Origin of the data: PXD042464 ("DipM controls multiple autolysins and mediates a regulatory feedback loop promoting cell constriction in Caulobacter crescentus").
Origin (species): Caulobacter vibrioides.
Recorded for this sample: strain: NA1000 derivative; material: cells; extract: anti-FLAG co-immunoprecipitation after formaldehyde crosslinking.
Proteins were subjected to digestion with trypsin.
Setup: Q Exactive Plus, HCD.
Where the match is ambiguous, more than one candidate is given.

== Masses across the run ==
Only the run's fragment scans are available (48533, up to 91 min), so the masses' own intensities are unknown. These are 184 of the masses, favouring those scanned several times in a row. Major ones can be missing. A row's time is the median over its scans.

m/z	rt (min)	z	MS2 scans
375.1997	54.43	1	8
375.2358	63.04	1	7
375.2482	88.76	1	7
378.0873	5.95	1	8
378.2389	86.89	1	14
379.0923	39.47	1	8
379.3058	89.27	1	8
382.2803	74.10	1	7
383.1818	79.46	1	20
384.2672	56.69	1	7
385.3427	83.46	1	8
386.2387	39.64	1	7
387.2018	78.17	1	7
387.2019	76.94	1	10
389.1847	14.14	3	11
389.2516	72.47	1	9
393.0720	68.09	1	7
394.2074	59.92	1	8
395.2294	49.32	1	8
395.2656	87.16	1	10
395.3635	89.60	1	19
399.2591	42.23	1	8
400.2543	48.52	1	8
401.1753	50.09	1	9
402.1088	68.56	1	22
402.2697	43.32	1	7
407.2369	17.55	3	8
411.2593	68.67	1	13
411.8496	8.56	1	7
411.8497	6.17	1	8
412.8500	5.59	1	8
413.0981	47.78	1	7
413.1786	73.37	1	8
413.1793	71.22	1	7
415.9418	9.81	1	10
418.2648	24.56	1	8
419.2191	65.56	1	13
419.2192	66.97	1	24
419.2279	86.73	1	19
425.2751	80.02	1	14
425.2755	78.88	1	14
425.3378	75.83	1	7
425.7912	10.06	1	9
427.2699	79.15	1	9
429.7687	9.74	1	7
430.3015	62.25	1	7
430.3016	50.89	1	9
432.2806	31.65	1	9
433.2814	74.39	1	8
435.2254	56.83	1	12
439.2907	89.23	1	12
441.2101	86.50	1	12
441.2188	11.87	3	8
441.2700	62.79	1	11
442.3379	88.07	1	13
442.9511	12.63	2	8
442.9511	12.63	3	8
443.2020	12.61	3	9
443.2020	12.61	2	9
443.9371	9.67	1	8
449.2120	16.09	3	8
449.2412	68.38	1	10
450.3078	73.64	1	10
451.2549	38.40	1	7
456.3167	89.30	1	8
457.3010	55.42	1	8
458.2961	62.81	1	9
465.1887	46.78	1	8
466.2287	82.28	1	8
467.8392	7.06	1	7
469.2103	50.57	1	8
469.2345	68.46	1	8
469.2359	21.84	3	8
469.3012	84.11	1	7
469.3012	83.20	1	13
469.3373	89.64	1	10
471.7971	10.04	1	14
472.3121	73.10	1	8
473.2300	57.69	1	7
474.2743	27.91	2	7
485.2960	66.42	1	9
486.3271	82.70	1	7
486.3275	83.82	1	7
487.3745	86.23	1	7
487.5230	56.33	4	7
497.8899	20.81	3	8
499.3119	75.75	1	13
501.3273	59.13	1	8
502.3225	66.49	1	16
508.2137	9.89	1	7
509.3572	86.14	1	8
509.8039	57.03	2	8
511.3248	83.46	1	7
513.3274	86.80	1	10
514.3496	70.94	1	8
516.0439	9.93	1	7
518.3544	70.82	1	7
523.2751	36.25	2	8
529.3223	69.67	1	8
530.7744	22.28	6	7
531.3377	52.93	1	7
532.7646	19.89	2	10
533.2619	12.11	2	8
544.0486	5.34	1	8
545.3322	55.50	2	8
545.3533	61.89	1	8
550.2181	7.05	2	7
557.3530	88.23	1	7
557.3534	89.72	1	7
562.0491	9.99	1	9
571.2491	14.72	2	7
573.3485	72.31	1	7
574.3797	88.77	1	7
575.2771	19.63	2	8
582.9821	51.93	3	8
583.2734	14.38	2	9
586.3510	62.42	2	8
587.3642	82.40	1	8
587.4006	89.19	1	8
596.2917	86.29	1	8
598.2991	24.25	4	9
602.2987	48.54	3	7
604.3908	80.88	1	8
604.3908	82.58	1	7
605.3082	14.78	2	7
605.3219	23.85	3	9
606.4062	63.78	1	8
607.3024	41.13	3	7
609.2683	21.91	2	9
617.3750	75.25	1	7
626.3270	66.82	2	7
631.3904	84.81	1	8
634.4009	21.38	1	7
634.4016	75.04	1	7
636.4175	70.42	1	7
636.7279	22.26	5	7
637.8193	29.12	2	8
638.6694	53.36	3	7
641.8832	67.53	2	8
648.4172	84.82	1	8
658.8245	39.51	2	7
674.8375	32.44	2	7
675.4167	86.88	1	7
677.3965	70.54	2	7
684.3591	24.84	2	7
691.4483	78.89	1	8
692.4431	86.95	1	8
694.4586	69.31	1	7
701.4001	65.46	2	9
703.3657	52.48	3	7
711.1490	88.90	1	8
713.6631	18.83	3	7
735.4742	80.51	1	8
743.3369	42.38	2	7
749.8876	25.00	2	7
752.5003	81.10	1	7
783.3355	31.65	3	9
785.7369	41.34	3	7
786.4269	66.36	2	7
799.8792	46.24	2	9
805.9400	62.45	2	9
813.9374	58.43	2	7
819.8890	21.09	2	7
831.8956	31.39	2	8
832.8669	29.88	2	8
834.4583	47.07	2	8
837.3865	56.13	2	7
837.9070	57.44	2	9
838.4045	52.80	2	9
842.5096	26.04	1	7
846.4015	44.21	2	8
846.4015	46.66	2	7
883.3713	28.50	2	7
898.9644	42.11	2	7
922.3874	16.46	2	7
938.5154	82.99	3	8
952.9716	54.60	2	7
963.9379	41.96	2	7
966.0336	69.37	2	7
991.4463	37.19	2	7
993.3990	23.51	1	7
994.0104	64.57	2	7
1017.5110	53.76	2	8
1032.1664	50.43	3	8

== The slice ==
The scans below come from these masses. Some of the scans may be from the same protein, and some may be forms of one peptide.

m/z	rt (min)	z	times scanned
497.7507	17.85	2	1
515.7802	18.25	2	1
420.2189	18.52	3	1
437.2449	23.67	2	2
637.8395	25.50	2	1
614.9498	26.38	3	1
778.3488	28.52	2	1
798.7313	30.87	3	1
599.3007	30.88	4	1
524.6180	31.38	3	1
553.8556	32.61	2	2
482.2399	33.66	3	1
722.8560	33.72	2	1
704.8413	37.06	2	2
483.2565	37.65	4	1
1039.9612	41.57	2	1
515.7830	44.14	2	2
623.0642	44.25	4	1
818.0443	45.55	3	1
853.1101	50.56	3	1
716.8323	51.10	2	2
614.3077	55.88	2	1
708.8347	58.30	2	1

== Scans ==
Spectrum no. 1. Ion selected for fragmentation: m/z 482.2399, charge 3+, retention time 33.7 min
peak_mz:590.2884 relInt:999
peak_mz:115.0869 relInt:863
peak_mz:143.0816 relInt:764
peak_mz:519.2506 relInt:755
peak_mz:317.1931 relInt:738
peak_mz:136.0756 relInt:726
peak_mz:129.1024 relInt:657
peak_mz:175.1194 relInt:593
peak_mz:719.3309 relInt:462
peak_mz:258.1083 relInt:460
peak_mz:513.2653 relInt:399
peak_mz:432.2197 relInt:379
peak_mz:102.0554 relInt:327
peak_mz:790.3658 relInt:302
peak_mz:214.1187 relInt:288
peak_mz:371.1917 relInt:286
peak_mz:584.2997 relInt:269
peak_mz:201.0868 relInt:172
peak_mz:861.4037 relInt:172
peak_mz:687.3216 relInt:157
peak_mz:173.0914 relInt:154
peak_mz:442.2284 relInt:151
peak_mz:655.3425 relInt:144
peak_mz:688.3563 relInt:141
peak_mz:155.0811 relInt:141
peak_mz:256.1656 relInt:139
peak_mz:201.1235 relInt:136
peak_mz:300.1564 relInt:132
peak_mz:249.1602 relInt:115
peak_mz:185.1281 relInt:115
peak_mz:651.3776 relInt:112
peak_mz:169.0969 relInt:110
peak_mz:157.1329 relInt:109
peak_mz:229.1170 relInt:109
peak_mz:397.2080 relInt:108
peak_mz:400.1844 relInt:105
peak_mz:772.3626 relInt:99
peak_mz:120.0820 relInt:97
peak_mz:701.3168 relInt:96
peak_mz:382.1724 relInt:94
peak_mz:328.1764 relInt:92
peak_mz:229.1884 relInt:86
Candidates, best first:
1. AADLAAAAAEASDAAR (99%)
Source protein: Polar localization protein TipN (tipN, A0A0H3C899)
Assignments:
imm. E: 102.06
a2: 115.09
b2: 143.08
int LA-CO: 157.13
int AE-CO: 173.09
y1: 175.12
int LA: 185.13
int AE: 201.09
int DL-CO: 201.12
int AAA: 214.12
int DL: 229.12
int LAA: 256.17
b3: 258.11
int ADL: 300.16
y3: 317.19
b4: 371.19
y4: 432.22
b5: 442.23
b6: 513.27
y5: 519.25
b7: 584.30
y6: 590.29
b8: 655.34
y7-H2O: 701.32
y7: 719.33
y8-H2O: 772.36
y8: 790.37
y9: 861.40

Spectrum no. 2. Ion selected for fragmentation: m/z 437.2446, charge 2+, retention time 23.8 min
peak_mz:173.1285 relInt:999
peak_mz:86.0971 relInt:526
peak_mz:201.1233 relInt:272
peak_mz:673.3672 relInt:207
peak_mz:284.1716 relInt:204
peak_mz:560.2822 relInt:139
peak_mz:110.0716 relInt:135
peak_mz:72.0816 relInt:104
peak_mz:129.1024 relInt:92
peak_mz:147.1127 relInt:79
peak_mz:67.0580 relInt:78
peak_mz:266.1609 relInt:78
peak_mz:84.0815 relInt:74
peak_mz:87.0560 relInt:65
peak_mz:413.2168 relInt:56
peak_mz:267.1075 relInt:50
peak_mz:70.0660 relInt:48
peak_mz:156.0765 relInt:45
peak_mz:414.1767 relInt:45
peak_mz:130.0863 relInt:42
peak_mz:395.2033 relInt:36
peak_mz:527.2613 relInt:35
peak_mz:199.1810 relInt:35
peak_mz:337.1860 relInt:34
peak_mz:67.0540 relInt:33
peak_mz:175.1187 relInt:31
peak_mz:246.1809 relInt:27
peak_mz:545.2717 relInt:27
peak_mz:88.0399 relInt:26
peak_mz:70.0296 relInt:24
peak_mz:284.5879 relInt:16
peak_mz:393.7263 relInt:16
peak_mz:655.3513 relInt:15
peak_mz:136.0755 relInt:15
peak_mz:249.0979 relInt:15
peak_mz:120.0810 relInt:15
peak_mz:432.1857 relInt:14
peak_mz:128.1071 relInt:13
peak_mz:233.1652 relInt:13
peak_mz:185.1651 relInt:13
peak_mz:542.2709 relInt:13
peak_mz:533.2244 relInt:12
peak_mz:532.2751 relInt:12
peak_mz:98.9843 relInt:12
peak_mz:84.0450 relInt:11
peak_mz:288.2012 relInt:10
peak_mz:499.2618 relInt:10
Candidates, best first:
1. SLLFEHK (99%)
Source protein: UDP-galactopyranose mutase (CCNA_00465, A0A0H3C4Q9)
Assignments:
imm. E-H2O: 84.05
imm. K-NH3: 84.08
imm. L/I: 86.10
imm. H: 110.07
imm. F: 120.08
y1-H2O: 129.10
y1-NH3: 130.09
y1: 147.11
a2: 173.13
b2: 201.12
int EH-H2O: 249.10
y2-H2O: 266.16
int EH: 267.11
y2: 284.17
y5++: 337.19
y6++: 393.73
y3-H2O: 395.20
y3: 413.22
int FEH: 414.18
int LFEH: 527.26
y4-H2O: 542.27
y4: 560.28
y5-H2O: 655.35
y5: 673.37

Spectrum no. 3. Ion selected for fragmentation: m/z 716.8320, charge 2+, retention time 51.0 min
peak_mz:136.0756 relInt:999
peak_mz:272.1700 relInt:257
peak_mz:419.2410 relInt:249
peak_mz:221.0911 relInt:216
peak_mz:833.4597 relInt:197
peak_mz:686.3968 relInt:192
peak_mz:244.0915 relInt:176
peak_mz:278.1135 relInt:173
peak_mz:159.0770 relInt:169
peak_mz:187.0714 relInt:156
Candidates, best first:
1. YGGEEFAM(ox)IFPR (90%)
Source protein: diguanylate cyclase (dgcB, A0A0H3CAN8)
Assignments:
imm. Y: 136.08
int GE-CO: 159.08
int GE: 187.07
b2: 221.09
int GGE: 244.09
y2: 272.17
b3: 278.11
y3: 419.24
y6-CH4SO: 686.40

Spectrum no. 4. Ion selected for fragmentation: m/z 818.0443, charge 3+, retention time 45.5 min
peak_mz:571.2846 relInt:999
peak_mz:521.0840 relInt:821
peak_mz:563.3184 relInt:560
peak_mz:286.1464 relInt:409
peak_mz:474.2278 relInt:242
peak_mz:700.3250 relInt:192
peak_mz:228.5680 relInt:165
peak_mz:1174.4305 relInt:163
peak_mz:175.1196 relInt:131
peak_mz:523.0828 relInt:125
Candidates, best first:
1. AAPPPSALPTVEFDDEDEPPSDR (60%)
2. something else (40%)
Source protein: Polar localization protein TipN (tipN, A0A0H3C899), if the peptide is right
Assignments:
y1: 175.12
y5++: 286.15
y4: 474.23
int PPPSAL: 563.32
y5: 571.28
y6: 700.33
y10: 1174.43

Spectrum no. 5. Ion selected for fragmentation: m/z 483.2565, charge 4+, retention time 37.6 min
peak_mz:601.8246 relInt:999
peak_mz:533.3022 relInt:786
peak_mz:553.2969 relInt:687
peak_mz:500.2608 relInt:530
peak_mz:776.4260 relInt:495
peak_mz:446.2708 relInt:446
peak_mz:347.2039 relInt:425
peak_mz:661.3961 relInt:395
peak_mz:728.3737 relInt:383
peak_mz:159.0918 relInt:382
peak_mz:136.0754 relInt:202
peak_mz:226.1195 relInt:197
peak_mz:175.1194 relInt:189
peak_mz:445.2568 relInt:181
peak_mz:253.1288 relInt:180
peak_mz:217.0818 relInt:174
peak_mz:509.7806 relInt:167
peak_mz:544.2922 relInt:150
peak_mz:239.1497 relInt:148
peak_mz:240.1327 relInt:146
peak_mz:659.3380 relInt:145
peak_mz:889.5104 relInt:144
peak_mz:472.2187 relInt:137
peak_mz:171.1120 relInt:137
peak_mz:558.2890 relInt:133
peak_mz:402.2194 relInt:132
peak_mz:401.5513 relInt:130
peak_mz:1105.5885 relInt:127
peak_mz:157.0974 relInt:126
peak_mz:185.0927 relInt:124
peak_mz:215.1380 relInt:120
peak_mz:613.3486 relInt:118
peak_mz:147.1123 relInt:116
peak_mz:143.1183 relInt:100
Candidates, best first:
1. KQWGLDPSELDKSVTAR (99%)
Source protein: UDP-galactopyranose mutase (CCNA_00465, A0A0H3C4Q9)
Assignments:
int GL-CO: 143.12
int PS-CO: 157.10
imm. W: 159.09
int GL: 171.11
y1: 175.12
int PS: 185.09
int SE: 217.08
b2-H2O: 239.15
b2-NH3: 240.13
y3: 347.20
y11+++: 401.55
y8++: 445.26
y4: 446.27
int WGLD: 472.22
b4: 500.26
y9++: 509.78
y5: 533.30
y10-H2O++: 544.29
y10++: 553.30
y11++: 601.82
b5: 613.35
y12++: 659.34
y6: 661.40
b6: 728.37
y7: 776.43
y8: 889.51
y10: 1105.59

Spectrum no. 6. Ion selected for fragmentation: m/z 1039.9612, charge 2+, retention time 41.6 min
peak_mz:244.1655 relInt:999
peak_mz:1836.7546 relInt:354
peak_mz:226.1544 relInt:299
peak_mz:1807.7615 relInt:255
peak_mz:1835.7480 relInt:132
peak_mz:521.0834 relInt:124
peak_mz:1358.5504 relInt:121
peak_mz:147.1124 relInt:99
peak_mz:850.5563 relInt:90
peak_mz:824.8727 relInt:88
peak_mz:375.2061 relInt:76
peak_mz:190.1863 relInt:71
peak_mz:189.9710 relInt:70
Candidates, best first:
1. TNTDDRYFTDEFQAMPK (90%)
Source protein: UDP-galactopyranose mutase (CCNA_00465, A0A0H3C4Q9)
Assignments:
y1: 147.11
y2-H2O: 226.15
y2: 244.17
y3: 375.21
b11: 1358.55
a15: 1807.76
b15: 1835.75

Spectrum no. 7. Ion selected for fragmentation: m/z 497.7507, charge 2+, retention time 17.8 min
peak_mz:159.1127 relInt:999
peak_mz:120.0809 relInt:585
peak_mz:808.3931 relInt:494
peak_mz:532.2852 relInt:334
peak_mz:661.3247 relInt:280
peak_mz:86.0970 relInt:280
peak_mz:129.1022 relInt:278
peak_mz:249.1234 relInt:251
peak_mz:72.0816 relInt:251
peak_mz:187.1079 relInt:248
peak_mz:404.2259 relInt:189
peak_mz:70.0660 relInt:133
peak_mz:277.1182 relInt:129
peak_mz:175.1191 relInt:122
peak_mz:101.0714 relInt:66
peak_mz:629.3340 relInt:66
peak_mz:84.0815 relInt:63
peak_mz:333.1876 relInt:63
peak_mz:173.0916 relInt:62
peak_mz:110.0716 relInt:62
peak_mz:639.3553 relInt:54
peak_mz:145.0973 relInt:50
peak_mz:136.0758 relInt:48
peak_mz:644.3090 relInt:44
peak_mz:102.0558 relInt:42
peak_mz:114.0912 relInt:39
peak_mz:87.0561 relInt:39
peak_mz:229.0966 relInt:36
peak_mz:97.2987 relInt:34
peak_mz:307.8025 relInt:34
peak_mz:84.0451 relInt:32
Candidates, best first:
1. SVFEQASAR (99%)
Source protein: Polar localization protein TipN (tipN, A0A0H3C899)
Assignments:
imm. V: 72.08
imm. E-H2O: 84.05
imm. Q: 101.07
imm. E: 102.06
imm. F: 120.08
a2: 159.11
y1: 175.12
b2: 187.11
int FE-CO: 249.12
int FE: 277.12
y3: 333.19
y4: 404.23
y5: 532.29
b6-H2O: 644.31
y6: 661.32
y7: 808.39

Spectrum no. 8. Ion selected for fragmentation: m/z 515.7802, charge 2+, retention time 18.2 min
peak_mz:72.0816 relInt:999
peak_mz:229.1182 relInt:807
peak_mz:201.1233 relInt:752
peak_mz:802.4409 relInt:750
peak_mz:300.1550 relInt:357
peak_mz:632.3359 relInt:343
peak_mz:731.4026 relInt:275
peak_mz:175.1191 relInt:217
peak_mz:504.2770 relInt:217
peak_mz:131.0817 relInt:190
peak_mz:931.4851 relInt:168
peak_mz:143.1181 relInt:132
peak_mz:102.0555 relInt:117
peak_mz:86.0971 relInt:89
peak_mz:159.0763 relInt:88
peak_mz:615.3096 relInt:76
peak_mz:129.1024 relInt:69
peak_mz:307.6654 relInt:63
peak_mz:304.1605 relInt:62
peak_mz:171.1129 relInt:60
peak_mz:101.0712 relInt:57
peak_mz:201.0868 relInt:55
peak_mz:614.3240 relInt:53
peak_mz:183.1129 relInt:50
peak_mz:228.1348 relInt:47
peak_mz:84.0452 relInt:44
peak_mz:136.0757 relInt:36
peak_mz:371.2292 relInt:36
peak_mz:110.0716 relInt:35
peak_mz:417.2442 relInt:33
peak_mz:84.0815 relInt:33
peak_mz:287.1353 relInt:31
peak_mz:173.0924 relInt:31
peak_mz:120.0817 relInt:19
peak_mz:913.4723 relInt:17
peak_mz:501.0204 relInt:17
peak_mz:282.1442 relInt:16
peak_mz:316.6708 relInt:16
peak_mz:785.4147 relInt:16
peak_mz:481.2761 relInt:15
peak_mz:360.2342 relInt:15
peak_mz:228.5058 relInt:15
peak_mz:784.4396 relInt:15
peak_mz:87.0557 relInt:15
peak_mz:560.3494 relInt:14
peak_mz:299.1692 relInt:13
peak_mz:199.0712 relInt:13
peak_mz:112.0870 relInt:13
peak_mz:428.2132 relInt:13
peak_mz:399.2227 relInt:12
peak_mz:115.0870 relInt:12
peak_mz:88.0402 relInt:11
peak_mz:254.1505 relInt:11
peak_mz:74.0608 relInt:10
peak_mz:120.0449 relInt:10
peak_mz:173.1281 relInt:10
Candidates, best first:
1. VEAVQSIER (99%)
Source protein: Peptide chain release factor 2 (prfB, B8GWM3)
Assignments:
imm. V: 72.08
imm. E-H2O: 84.05
imm. L/I: 86.10
imm. Q: 101.07
imm. E: 102.06
imm. R-NH3: 112.09
int AV-CO: 143.12
int AV: 171.11
int EA-CO: 173.09
y1: 175.12
int EA: 201.09
a2: 201.12
int VQ: 228.13
b2: 229.12
b3-H2O: 282.14
y2-NH3: 287.14
int AVQ: 299.17
b3: 300.16
y2: 304.16
y5-H2O++: 307.67
y5++: 316.67
a4: 371.23
b4: 399.22
y3: 417.24
int EAVQ: 428.21
y4: 504.28
y5-NH3: 615.31
y5: 632.34
y6: 731.40
y7-NH3: 785.41
y7: 802.44
y8-H2O: 913.47
y8: 931.49

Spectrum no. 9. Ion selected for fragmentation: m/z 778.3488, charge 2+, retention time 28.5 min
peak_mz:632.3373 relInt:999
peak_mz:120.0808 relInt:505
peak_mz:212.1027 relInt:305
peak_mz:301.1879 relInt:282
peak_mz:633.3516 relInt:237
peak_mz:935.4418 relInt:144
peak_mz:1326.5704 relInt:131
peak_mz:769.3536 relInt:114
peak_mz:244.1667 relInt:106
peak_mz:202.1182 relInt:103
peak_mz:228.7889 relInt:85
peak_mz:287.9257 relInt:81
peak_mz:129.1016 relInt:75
Candidates, best first:
1. QTFDESTDPSFGPK (90%)
Source protein: Xaa-pro aminopeptidase (CCNA_01593, A0A0H3C8H0)
Assignments:
imm. F: 120.08
y1-H2O: 129.10
a2: 202.12
b2-H2O: 212.10
y2: 244.17
y3: 301.19
y6: 632.34
precursor-H2O++: 769.35
y9: 935.44
y12: 1326.57

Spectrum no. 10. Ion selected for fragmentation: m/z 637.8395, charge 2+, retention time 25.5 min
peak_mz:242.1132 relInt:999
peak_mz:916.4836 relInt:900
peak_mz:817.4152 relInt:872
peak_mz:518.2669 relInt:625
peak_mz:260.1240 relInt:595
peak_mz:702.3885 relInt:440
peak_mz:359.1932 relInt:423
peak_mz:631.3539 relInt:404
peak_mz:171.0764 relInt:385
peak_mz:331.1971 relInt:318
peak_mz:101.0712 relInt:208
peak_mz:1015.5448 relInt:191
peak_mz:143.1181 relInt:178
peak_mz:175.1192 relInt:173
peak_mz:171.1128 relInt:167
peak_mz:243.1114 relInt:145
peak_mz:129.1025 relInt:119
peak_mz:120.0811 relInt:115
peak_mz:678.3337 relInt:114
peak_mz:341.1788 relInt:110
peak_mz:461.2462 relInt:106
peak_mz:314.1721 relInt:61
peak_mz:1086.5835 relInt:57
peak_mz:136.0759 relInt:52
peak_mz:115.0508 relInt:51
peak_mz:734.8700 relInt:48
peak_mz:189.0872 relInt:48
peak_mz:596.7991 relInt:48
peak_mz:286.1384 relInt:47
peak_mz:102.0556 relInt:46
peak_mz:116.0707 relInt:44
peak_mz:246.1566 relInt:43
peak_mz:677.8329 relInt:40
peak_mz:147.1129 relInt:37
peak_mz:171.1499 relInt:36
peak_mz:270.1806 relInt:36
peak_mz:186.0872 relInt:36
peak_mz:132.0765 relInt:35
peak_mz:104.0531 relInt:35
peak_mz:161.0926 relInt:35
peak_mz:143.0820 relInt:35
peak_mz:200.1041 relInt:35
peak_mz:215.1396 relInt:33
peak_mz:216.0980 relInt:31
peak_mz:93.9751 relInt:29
Candidates, best first:
1. STAVVDAIGSQAR (99%)
Source protein: Polar localization protein TipN (tipN, A0A0H3C899)
Assignments:
imm. Q: 101.07
int AV-CO: 143.12
a2: 161.09
b2-H2O: 171.08
int AV: 171.11
y1: 175.12
b2: 189.09
int QA: 200.10
int SQ: 216.10
b3-H2O: 242.11
y2: 246.16
b3: 260.12
int AVV: 270.18
int VDA: 286.14
int VVD: 314.17
a4: 331.20
b4-H2O: 341.18
b4: 359.19
y4: 461.25
y5: 518.27
y6: 631.35
y7: 702.39
y8: 817.42
y9: 916.48
y10: 1015.54
y11: 1086.58

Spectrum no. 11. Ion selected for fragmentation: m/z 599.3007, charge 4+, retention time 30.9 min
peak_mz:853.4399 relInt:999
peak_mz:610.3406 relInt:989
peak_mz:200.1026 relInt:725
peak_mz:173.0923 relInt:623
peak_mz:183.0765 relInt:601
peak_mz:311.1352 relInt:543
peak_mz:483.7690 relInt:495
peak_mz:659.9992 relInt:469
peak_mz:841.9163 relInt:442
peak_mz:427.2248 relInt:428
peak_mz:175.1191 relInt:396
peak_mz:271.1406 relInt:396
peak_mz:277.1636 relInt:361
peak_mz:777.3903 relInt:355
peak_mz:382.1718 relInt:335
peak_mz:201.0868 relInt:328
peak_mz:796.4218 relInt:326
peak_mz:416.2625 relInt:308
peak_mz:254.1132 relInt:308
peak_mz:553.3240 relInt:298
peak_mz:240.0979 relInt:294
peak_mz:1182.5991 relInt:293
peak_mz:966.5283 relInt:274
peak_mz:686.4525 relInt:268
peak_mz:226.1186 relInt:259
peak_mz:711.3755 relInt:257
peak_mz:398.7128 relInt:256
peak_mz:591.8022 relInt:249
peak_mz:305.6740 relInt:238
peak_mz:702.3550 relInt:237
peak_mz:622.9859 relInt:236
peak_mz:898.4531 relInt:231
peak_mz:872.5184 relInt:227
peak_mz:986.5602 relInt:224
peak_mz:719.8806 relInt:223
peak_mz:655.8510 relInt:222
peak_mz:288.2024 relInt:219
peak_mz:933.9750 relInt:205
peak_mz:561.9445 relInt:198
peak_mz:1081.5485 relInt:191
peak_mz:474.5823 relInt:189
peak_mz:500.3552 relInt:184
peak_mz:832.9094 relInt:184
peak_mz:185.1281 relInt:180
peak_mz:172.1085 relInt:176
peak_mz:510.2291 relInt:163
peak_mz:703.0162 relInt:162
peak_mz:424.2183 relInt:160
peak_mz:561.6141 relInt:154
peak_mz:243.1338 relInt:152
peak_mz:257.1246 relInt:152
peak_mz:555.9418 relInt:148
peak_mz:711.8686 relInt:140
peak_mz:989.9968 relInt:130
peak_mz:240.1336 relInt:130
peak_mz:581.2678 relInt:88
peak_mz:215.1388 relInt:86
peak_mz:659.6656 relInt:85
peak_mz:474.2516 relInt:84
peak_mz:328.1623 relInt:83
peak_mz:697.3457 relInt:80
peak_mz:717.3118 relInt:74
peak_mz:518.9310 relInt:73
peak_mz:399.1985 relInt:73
Candidates, best first:
1. EAAQQALEDQKTDIGWGHQIR (99%)
Source protein: Peptide chain release factor 2 (prfB, B8GWM3)
Assignments:
int AQ-CO: 172.11
a2: 173.09
y1: 175.12
b2-H2O: 183.08
int AL: 185.13
int AQ: 200.10
b2: 201.09
int LE-CO: 215.14
int LE: 243.13
b3-H2O: 254.11
int QQ: 257.12
int AAQ: 271.14
y4++: 277.16
y2: 288.20
y5++: 305.67
int AQQ: 328.16
b4-H2O: 382.17
y6++: 398.71
int AAQQ: 399.20
y3: 416.26
y7++: 427.22
y8++: 483.77
b5-H2O: 510.23
y4: 553.32
y14+++: 561.61
y14+++ iso1: 561.94
b6-H2O: 581.27
y10++: 591.80
y5: 610.34
y16+++: 622.99
y11++: 655.85
y12-NH3++: 711.38
y12++: 719.88
y13++: 777.39
y6: 796.42
y14-H2O++: 832.91
y14++: 841.92
y7: 853.44
y15++: 898.45
y16++: 933.98
y8: 966.53
y9: 1081.55
y10: 1182.60

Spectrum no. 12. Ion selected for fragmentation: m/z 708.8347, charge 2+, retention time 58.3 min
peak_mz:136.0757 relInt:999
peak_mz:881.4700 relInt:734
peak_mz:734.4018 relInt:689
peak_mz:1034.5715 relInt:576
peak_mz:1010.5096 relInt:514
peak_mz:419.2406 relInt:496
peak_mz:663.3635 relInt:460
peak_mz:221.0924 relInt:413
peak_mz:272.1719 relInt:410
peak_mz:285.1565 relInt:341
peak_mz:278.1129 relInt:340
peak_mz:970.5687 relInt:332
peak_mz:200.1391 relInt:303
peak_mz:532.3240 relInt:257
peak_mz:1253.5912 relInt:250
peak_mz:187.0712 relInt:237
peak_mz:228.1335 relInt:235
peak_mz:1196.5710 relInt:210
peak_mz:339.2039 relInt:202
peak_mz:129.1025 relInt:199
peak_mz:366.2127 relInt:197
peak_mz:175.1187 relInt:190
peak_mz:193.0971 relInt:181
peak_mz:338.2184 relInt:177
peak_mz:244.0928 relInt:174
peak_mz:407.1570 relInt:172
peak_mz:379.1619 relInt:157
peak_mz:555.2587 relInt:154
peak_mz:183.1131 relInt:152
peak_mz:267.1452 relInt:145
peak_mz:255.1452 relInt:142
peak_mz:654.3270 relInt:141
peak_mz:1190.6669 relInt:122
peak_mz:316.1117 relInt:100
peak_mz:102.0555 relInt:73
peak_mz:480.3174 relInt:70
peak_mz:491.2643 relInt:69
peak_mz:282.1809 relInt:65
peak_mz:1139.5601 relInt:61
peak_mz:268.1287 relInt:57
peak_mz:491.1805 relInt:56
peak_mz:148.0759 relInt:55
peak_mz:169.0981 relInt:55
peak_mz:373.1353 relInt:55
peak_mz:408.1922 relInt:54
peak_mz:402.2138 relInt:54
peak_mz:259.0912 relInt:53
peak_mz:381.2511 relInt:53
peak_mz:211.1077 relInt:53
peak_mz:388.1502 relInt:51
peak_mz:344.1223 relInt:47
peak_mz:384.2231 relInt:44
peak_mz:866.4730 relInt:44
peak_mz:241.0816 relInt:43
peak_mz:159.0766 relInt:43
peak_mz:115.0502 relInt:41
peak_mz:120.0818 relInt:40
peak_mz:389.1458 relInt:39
Relative to scan 3, this peptide measures about 15.99 Da lighter. Shared peaks include scan 3's b2, b3, y2 and y3.
Candidates, best first:
1. YGGEEFAMIFPR (99%)
Source protein: diguanylate cyclase (dgcB, A0A0H3CAN8)
Assignments:
imm. E: 102.06
int GG: 115.05
imm. F: 120.08
imm. Y: 136.08
int GE-CO: 159.08
y1: 175.12
int GE: 187.07
a2: 193.10
b2: 221.09
int EE-H2O: 241.08
int GGE: 244.09
y2-NH3: 255.15
int EE: 259.09
y2: 272.17
b3: 278.11
int GEE: 316.11
int GGEE: 373.14
a4: 379.16
b4-H2O: 389.15
y3-NH3: 402.21
b4: 407.16
y3: 419.24
y4: 532.32
y5: 663.36
y6: 734.40
y7: 881.47
y8: 1010.51
y9: 1139.56
y10: 1196.57
y11: 1253.59
Further peaks fit a co-eluting peptide: QVGVPALVVFM(ox)NK, 2+, precursor 709.40. Ions: b2 228.13, b3 285.16, b4 384.22, y3 408.19, y4 555.26, y5 654.33, y9 1034.57, y11 1190.67

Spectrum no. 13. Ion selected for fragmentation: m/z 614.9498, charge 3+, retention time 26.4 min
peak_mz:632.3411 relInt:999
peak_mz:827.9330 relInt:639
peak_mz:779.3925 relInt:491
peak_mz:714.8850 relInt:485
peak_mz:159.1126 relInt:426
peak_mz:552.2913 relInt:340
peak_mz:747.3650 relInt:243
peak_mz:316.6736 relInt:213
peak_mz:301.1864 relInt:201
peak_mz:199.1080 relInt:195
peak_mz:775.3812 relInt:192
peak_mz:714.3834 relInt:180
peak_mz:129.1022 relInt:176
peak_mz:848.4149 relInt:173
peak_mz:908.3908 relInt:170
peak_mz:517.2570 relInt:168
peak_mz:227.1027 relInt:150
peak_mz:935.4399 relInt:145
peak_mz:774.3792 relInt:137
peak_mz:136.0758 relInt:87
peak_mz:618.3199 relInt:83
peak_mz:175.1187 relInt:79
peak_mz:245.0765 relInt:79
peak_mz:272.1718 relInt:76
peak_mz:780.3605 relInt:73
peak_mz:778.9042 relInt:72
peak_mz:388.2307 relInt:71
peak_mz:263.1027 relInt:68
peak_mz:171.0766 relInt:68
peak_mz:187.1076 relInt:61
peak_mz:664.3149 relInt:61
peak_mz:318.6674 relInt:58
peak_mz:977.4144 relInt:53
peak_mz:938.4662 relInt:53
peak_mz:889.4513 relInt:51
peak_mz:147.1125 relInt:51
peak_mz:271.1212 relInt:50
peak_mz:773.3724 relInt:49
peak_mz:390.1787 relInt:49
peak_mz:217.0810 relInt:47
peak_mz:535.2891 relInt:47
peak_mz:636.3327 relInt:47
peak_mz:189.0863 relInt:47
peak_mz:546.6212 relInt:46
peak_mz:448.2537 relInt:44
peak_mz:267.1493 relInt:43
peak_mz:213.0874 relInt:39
Relative to scan 9, the neutral mass is about 287.14 Da heavier. Shared peaks include scan 9's y3, y6 and y9.
Candidates, best first:
1. MRQTFDESTDPSFGPK (99%)
Source protein: Xaa-pro aminopeptidase (CCNA_01593, A0A0H3C8H0)
Assignments:
y1-H2O: 129.10
y1: 147.11
b2-NH3: 271.12
y3: 301.19
y6++: 316.67
b6++: 390.18
y4: 448.25
b4: 517.26
y5: 535.29
y6: 632.34
b5: 664.31
y7: 747.37
y8: 848.41
b7: 908.39
y9: 935.44
b8-H2O: 977.41

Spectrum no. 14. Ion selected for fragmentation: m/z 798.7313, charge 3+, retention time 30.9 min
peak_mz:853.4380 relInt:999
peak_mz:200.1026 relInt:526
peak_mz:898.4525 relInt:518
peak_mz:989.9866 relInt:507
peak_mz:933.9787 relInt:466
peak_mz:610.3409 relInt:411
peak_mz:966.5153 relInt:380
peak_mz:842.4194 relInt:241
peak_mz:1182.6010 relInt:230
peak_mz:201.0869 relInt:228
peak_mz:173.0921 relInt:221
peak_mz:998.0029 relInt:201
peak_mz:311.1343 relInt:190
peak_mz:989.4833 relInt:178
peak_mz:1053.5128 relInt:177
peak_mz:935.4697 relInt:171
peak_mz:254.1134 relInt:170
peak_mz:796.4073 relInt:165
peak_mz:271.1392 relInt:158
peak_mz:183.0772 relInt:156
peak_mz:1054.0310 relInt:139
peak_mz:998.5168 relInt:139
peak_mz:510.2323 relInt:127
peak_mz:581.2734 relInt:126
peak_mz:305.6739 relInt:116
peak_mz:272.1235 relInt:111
The same neutral mass as scan 11, at another charge and at about the same time. The peaks in common include that scan's b2, y5, y5++, y7, y8, y10, y15++ and y16++.
Candidates, best first:
1. EAAQQALEDQKTDIGWGHQIR (99%)
Source protein: Peptide chain release factor 2 (prfB, B8GWM3)
Assignments:
a2: 173.09
b2-H2O: 183.08
int AQ: 200.10
b2: 201.09
b3-H2O: 254.11
int AAQ: 271.14
b3: 272.12
y5++: 305.67
b5-H2O: 510.23
b6-H2O: 581.27
y5: 610.34
y7: 853.44
y15++: 898.45
y16++: 933.98
y8: 966.52
y17-NH3++: 989.48
y17++: 998.00
y18-NH3++: 1053.51
y10: 1182.60

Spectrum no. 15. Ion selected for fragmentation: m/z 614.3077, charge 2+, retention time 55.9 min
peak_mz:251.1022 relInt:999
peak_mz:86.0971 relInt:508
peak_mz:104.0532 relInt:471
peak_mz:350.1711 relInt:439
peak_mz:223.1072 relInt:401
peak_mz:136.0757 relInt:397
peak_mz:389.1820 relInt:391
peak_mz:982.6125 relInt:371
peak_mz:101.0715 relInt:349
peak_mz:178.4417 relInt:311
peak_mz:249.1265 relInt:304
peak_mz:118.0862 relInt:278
Candidates, best first:
1. SYVLQPYQMV (85%)
2. something else (15%)
Source protein: Peptide chain release factor 2 (prfB, B8GWM3)
Assignments:
imm. L/I: 86.10
imm. Q: 101.07
imm. M: 104.05
y1: 118.09
imm. Y: 136.08
a2: 223.11
y2: 249.13
b2: 251.10
b3: 350.17
int QPY: 389.18

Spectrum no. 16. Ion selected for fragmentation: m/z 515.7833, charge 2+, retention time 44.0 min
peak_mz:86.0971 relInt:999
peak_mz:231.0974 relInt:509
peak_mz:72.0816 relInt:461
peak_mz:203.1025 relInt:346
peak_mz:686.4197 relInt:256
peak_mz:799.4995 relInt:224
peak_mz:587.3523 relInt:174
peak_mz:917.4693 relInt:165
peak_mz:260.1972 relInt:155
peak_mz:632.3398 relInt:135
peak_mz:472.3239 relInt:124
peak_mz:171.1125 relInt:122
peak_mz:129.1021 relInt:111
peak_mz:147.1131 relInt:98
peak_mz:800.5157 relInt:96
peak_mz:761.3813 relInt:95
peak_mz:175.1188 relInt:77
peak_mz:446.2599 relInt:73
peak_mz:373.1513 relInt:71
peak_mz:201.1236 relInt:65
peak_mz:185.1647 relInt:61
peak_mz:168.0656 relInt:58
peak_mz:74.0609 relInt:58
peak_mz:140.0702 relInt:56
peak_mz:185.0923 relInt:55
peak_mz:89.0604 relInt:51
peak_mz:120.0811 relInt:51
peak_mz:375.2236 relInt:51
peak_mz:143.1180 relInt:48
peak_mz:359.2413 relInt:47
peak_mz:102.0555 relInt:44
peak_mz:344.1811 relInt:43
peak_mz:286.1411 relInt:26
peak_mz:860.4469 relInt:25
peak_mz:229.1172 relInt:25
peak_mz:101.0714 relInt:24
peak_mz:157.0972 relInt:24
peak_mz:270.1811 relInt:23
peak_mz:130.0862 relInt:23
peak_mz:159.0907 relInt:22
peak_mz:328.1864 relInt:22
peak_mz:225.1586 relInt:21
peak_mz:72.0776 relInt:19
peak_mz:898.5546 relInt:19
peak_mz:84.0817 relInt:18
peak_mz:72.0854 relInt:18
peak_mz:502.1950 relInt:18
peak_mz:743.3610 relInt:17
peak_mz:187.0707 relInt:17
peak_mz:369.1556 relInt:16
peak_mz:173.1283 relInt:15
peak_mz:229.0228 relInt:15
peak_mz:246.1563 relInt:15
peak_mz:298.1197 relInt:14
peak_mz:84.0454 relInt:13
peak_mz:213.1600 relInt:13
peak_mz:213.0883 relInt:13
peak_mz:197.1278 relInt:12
Candidates, best first:
1. LGVEWADIK (99%)
Source protein: UDP-galactopyranose mutase (CCNA_00465, A0A0H3C4Q9)
Assignments:
imm. V: 72.08
imm. E-H2O: 84.05
imm. K-NH3: 84.08
imm. L/I: 86.10
imm. E: 102.06
y1-H2O: 129.10
y1-NH3: 130.09
a2: 143.12
y1: 147.11
int GV: 157.10
imm. W: 159.09
b2: 171.11
int AD: 187.07
int VE-CO: 201.12
int VE: 229.12
y2: 260.20
b3: 270.18
int GVE: 286.14
int WAD: 373.15
y3: 375.22
y4: 446.26
int EWAD: 502.20
y5: 632.34
y6: 761.38
y7: 860.45
y8: 917.47
Further peaks fit a co-eluting peptide: TEIVDIIAR, 2+, precursor 515.30. Ions: y1 175.12, b2 231.10, y2 246.16, b3 344.18, y3 359.24, y4 472.32, y5 587.35, y6 686.42, y7 799.50

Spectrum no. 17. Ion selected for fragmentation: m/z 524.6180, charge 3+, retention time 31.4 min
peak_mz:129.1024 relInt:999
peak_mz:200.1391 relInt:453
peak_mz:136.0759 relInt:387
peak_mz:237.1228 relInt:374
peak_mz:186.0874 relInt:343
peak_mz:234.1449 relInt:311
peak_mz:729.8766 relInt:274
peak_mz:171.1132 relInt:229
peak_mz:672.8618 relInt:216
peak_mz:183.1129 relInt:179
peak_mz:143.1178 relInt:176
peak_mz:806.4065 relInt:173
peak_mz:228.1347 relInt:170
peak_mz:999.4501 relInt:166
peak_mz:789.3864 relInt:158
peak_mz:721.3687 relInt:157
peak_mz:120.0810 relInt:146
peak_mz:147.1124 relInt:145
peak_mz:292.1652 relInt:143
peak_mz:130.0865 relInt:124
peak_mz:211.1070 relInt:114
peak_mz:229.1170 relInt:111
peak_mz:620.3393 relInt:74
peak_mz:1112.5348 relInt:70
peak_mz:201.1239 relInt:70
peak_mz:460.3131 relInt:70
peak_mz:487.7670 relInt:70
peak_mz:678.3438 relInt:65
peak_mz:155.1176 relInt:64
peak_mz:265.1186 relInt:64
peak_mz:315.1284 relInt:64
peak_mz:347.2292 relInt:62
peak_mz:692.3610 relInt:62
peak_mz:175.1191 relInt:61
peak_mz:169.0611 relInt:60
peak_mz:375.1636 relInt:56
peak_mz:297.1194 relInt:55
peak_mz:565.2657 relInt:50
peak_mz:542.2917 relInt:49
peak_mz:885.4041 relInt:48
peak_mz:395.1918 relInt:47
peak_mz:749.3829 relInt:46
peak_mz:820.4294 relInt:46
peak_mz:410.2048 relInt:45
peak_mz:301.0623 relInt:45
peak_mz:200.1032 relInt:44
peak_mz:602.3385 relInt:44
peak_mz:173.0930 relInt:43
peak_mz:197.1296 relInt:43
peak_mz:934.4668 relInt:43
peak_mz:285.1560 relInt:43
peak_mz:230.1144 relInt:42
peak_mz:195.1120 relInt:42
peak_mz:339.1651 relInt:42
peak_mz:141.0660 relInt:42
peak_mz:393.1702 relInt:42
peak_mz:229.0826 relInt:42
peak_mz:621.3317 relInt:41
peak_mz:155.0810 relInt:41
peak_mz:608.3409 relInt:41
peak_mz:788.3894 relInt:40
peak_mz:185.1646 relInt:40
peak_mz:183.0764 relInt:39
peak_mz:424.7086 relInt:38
Candidates, best first:
1. LNEQIRDAGDILSK (99%)
Source protein: diguanylate cyclase (dgcB, A0A0H3CAN8)
Assignments:
y1-H2O: 129.10
y1-NH3: 130.09
y1: 147.11
a2: 200.14
b2-NH3: 211.11
b2: 228.13
y2: 234.14
b3-H2O: 339.17
y3: 347.23
y4: 460.31
y9++: 487.77
y11++: 608.34
y12++: 672.86
y13-NH3++: 721.37
y13++: 729.88
b10: 1112.53

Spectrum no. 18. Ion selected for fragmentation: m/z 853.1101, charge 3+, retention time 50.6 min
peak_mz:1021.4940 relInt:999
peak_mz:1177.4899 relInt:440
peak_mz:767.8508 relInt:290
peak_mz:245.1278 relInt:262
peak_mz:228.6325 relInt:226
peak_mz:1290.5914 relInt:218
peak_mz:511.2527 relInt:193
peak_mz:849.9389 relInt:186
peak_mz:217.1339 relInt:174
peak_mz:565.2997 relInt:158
Candidates, best first:
1. SAVLTGSAATPPEGAILPETYEVQR (60%)
2. something else (40%)
Source protein: Endolytic murein transglycosylase (mltG, A0A0H3C7B6), if the peptide is right
Assignments:
y8++: 511.25
int PPEGAI: 565.30
y15++: 849.94
y8: 1021.49

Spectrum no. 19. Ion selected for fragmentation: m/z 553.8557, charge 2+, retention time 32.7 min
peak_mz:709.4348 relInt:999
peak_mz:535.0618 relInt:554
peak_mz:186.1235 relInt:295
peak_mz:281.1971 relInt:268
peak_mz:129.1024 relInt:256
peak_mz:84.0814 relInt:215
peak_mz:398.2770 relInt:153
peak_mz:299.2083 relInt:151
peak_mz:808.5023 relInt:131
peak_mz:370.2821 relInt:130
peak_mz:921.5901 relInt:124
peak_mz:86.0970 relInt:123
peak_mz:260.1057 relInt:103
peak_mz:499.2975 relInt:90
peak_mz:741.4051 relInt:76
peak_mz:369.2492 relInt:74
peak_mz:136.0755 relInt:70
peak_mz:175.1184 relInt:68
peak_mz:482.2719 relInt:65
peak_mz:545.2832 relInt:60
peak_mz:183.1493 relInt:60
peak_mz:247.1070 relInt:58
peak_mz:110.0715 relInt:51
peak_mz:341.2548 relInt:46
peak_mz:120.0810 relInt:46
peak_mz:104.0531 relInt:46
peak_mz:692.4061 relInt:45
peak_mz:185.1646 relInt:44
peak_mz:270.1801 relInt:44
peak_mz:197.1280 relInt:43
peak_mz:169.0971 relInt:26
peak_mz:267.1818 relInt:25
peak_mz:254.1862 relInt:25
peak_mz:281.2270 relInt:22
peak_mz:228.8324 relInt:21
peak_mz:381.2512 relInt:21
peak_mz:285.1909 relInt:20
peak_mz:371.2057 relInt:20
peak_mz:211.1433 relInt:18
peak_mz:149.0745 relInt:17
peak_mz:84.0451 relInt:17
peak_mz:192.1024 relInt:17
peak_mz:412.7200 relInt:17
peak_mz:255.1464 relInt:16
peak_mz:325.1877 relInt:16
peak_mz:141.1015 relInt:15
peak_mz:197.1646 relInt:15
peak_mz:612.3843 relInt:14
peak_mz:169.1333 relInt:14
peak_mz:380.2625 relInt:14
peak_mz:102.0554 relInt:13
Candidates, best first:
1. GKLVPIPINR (99%)
Source protein: UDP-galactopyranose mutase (CCNA_00465, A0A0H3C4Q9)
Assignments:
imm. K-NH3: 84.08
imm. L/I: 86.10
b2-NH3: 169.10
int VP-CO: 169.13
y1: 175.12
int PI-CO: 183.15
b2: 186.12
int VP: 197.13
int PI: 211.14
b3-H2O: 281.20
b3: 299.21
int PIN: 325.19
int KLV: 341.25
a4: 370.28
b4-H2O: 380.26
b4-NH3: 381.25
b4: 398.28
y4-NH3: 482.27
y4: 499.30
y5: 612.38
y6-NH3: 692.41
y6: 709.43
y7: 808.50
y8: 921.59

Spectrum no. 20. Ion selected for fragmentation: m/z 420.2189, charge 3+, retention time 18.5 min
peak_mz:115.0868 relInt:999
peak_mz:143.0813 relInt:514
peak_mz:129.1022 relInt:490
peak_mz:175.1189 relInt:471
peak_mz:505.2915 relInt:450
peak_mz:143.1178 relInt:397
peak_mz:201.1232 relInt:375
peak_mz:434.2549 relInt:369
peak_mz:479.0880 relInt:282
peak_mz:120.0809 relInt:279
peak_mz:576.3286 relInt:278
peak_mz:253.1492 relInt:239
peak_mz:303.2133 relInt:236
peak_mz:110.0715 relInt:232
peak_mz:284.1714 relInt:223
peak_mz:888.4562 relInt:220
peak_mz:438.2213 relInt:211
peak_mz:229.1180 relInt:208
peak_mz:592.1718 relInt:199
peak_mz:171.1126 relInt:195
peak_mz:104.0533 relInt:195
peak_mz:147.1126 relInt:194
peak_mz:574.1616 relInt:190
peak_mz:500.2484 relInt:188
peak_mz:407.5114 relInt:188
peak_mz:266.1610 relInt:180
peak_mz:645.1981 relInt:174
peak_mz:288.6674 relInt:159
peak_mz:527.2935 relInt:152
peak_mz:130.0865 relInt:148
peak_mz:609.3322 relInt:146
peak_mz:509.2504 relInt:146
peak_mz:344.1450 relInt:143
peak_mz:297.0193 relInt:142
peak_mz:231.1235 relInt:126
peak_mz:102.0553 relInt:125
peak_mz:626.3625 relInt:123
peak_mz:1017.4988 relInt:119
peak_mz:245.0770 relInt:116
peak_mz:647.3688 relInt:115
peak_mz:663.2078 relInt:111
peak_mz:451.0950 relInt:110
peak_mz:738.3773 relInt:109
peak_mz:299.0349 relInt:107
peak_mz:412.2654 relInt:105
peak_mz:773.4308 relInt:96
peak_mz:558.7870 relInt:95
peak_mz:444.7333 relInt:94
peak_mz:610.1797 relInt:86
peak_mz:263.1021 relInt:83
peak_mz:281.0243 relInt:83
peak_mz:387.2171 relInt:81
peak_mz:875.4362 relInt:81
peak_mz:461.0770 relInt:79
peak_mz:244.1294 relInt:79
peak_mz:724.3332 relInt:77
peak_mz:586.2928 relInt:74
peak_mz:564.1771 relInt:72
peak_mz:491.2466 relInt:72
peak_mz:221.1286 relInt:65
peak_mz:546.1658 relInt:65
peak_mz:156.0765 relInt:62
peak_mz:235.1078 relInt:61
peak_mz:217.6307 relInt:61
Candidates, best first:
1. AAVEDFVDKHK (99%)
Source protein: Peptide chain release factor 3 (prfC, A0A0H3C769)
Assignments:
imm. E: 102.06
imm. H: 110.07
a2: 115.09
imm. F: 120.08
y1-H2O: 129.10
y1-NH3: 130.09
b2: 143.08
y1: 147.11
y2-H2O: 266.16
y2: 284.17
int VED: 344.15
y6++: 387.22
y3: 412.27
y7++: 444.73
y8-H2O++: 500.25
y8++: 509.25
y4: 527.29
y9++: 558.79
y5-NH3: 609.33
y5: 626.36
y6: 773.43
y7: 888.46
y8: 1017.50

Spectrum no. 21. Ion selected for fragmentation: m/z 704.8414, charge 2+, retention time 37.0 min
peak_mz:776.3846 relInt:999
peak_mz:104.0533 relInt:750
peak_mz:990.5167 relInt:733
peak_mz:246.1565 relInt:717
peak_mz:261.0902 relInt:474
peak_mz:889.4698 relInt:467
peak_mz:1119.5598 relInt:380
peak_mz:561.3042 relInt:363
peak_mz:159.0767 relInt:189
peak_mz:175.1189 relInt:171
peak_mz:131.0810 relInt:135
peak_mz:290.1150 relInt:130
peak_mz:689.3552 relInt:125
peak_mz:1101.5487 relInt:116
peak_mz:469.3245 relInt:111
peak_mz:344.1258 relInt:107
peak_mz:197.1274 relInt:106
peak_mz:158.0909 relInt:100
Candidates, best first:
1. SAMETLSQSLDAR (99%)
Source protein: Polar localization protein TipN (tipN, A0A0H3C899)
Assignments:
imm. M: 104.05
a2: 131.08
y1-NH3: 158.09
b2: 159.08
y1: 175.12
y2: 246.16
int ME: 261.09
b3: 290.12
y5: 561.30
y6: 689.36
y7: 776.38
y8: 889.47
y9: 990.52
y10-H2O: 1101.55
y10: 1119.56

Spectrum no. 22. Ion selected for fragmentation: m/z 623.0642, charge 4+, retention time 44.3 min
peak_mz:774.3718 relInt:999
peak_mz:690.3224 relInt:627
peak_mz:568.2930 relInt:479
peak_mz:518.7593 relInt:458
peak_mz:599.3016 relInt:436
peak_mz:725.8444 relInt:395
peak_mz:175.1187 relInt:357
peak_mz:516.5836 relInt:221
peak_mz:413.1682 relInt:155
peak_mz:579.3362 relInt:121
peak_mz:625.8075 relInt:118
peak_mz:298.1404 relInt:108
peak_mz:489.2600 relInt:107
Candidates, best first:
1. IENLEIVMPAEDVPGGERPMHR (90%)
Source protein: Xaa-pro aminopeptidase (CCNA_01593, A0A0H3C8H0)
Assignments:
y1: 175.12
int PAE: 298.14
int PAED: 413.17
y14+++: 516.58
y9++: 518.76
y10++: 568.29
b5: 599.30
y11++: 625.81
y12++: 690.32
y13++: 725.84
y14++: 774.37

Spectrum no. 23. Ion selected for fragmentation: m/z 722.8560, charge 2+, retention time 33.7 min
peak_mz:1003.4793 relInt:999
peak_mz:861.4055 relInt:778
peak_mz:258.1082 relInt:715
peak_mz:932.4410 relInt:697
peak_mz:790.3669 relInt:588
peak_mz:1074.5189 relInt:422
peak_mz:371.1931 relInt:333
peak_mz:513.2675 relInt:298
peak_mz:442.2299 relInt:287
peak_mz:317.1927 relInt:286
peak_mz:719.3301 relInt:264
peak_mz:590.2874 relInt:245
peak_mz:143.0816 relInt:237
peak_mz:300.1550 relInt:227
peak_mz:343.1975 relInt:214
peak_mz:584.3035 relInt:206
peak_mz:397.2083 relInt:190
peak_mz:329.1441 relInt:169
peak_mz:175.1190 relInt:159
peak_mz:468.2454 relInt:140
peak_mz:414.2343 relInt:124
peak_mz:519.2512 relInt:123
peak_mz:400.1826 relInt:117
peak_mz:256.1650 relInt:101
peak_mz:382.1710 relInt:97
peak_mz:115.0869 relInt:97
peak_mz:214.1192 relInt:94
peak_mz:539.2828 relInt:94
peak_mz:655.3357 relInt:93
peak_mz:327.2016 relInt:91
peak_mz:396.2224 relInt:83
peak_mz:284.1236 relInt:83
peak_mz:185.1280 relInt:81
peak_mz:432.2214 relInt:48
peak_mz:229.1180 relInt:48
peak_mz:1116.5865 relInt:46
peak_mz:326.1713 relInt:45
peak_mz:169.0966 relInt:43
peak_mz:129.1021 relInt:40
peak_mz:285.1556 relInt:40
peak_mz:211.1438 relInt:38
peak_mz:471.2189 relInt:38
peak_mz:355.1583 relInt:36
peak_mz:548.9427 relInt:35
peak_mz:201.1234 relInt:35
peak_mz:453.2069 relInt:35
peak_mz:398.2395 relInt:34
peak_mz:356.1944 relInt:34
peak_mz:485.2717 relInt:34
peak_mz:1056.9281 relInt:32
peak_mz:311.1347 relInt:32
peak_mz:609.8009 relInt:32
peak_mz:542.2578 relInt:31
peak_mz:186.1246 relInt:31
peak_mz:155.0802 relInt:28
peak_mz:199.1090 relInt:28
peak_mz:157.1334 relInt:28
The same neutral mass as scan 1, at another charge and at about the same time. Shared peaks include scan 1's y1, y3, y4, y5, y6, y7, y8 and y9.
Candidates, best first:
1. AADLAAAAAEASDAAR (99%)
Source protein: Polar localization protein TipN (tipN, A0A0H3C899)
Assignments:
a2: 115.09
b2: 143.08
int LA-CO: 157.13
y1: 175.12
int LA: 185.13
int DL-CO: 201.12
int AAA: 214.12
int DL: 229.12
int LAA: 256.17
b3: 258.11
int AAAA: 285.16
int ADL: 300.16
y3: 317.19
int LAAA: 327.20
a4: 343.20
b4: 371.19
a5: 414.23
y4: 432.22
b5: 442.23
a6: 485.27
b6: 513.27
y5: 519.25
b7: 584.30
y6: 590.29
b8: 655.34
y7: 719.33
y8: 790.37
y9: 861.41
y10: 932.44
y11: 1003.48
y12: 1074.52

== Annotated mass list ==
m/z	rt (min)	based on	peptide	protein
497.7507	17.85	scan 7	SVFEQASAR	tipN
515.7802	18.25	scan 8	VEAVQSIER	prfB
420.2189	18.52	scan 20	AAVEDFVDKHK	prfC
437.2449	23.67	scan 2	SLLFEHK	UDP-galactopyranose mutase (A0A0H3C4Q9)
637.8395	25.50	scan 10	STAVVDAIGSQAR	tipN
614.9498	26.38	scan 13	MRQTFDESTDPSFGPK	Xaa-pro aminopeptidase (A0A0H3C8H0)
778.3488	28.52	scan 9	QTFDESTDPSFGPK	Xaa-pro aminopeptidase (A0A0H3C8H0)
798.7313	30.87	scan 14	EAAQQALEDQKTDIGWGHQIR	prfB
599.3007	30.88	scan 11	EAAQQALEDQKTDIGWGHQIR	prfB
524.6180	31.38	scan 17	LNEQIRDAGDILSK	dgcB
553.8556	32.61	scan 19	GKLVPIPINR	UDP-galactopyranose mutase (A0A0H3C4Q9)
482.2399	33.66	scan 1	AADLAAAAAEASDAAR	tipN
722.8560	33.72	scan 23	AADLAAAAAEASDAAR	tipN
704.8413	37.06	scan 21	SAMETLSQSLDAR	tipN
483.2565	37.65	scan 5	KQWGLDPSELDKSVTAR	UDP-galactopyranose mutase (A0A0H3C4Q9)
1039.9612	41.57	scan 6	TNTDDRYFTDEFQAMPK	UDP-galactopyranose mutase (A0A0H3C4Q9)
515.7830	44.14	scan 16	LGVEWADIK	UDP-galactopyranose mutase (A0A0H3C4Q9)
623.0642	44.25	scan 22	IENLEIVMPAEDVPGGERPMHR	Xaa-pro aminopeptidase (A0A0H3C8H0)
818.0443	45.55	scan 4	AAPPPSALPTVEFDDEDEPPSDR (uncertain)	tipN, if the peptide is right
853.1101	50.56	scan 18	SAVLTGSAATPPEGAILPETYEVQR (uncertain)	mltG, if the peptide is right
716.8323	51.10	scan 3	YGGEEFAM(ox)IFPR	dgcB
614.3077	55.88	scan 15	SYVLQPYQMV	prfB
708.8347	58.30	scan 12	YGGEEFAMIFPR	dgcB

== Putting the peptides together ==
- Scans 1, 7, 10, 21 and 23: 4 peptides of Polar localization protein TipN (tipN, A0A0H3C899). These scans cover residues 297-322, 346-361 and 724-732 of its 882 residues. Scan 4 may belong here too.
- Scans 2, 5, 6, 16 and 19: 5 peptides of UDP-galactopyranose mutase (CCNA_00465, A0A0H3C4Q9). These scans cover residues 95-104, 161-177, 182-198, 218-226 and 255-261 of its 370 residues.
- Scans 3, 12 and 17: 2 peptides of diguanylate cyclase (dgcB, A0A0H3CAN8). These scans cover residues 82-95 and 258-269 of its 353 residues.
- Scans 8, 11, 14 and 15: 3 peptides of Peptide chain release factor 2 (prfB, B8GWM3). These scans cover residues 62-70 and 299-329 of its 371 residues.
- Scans 9, 13 and 22: 3 peptides of Xaa-pro aminopeptidase (CCNA_01593, A0A0H3C8H0). These scans cover residues 1-16 and 525-546 of its 603 residues.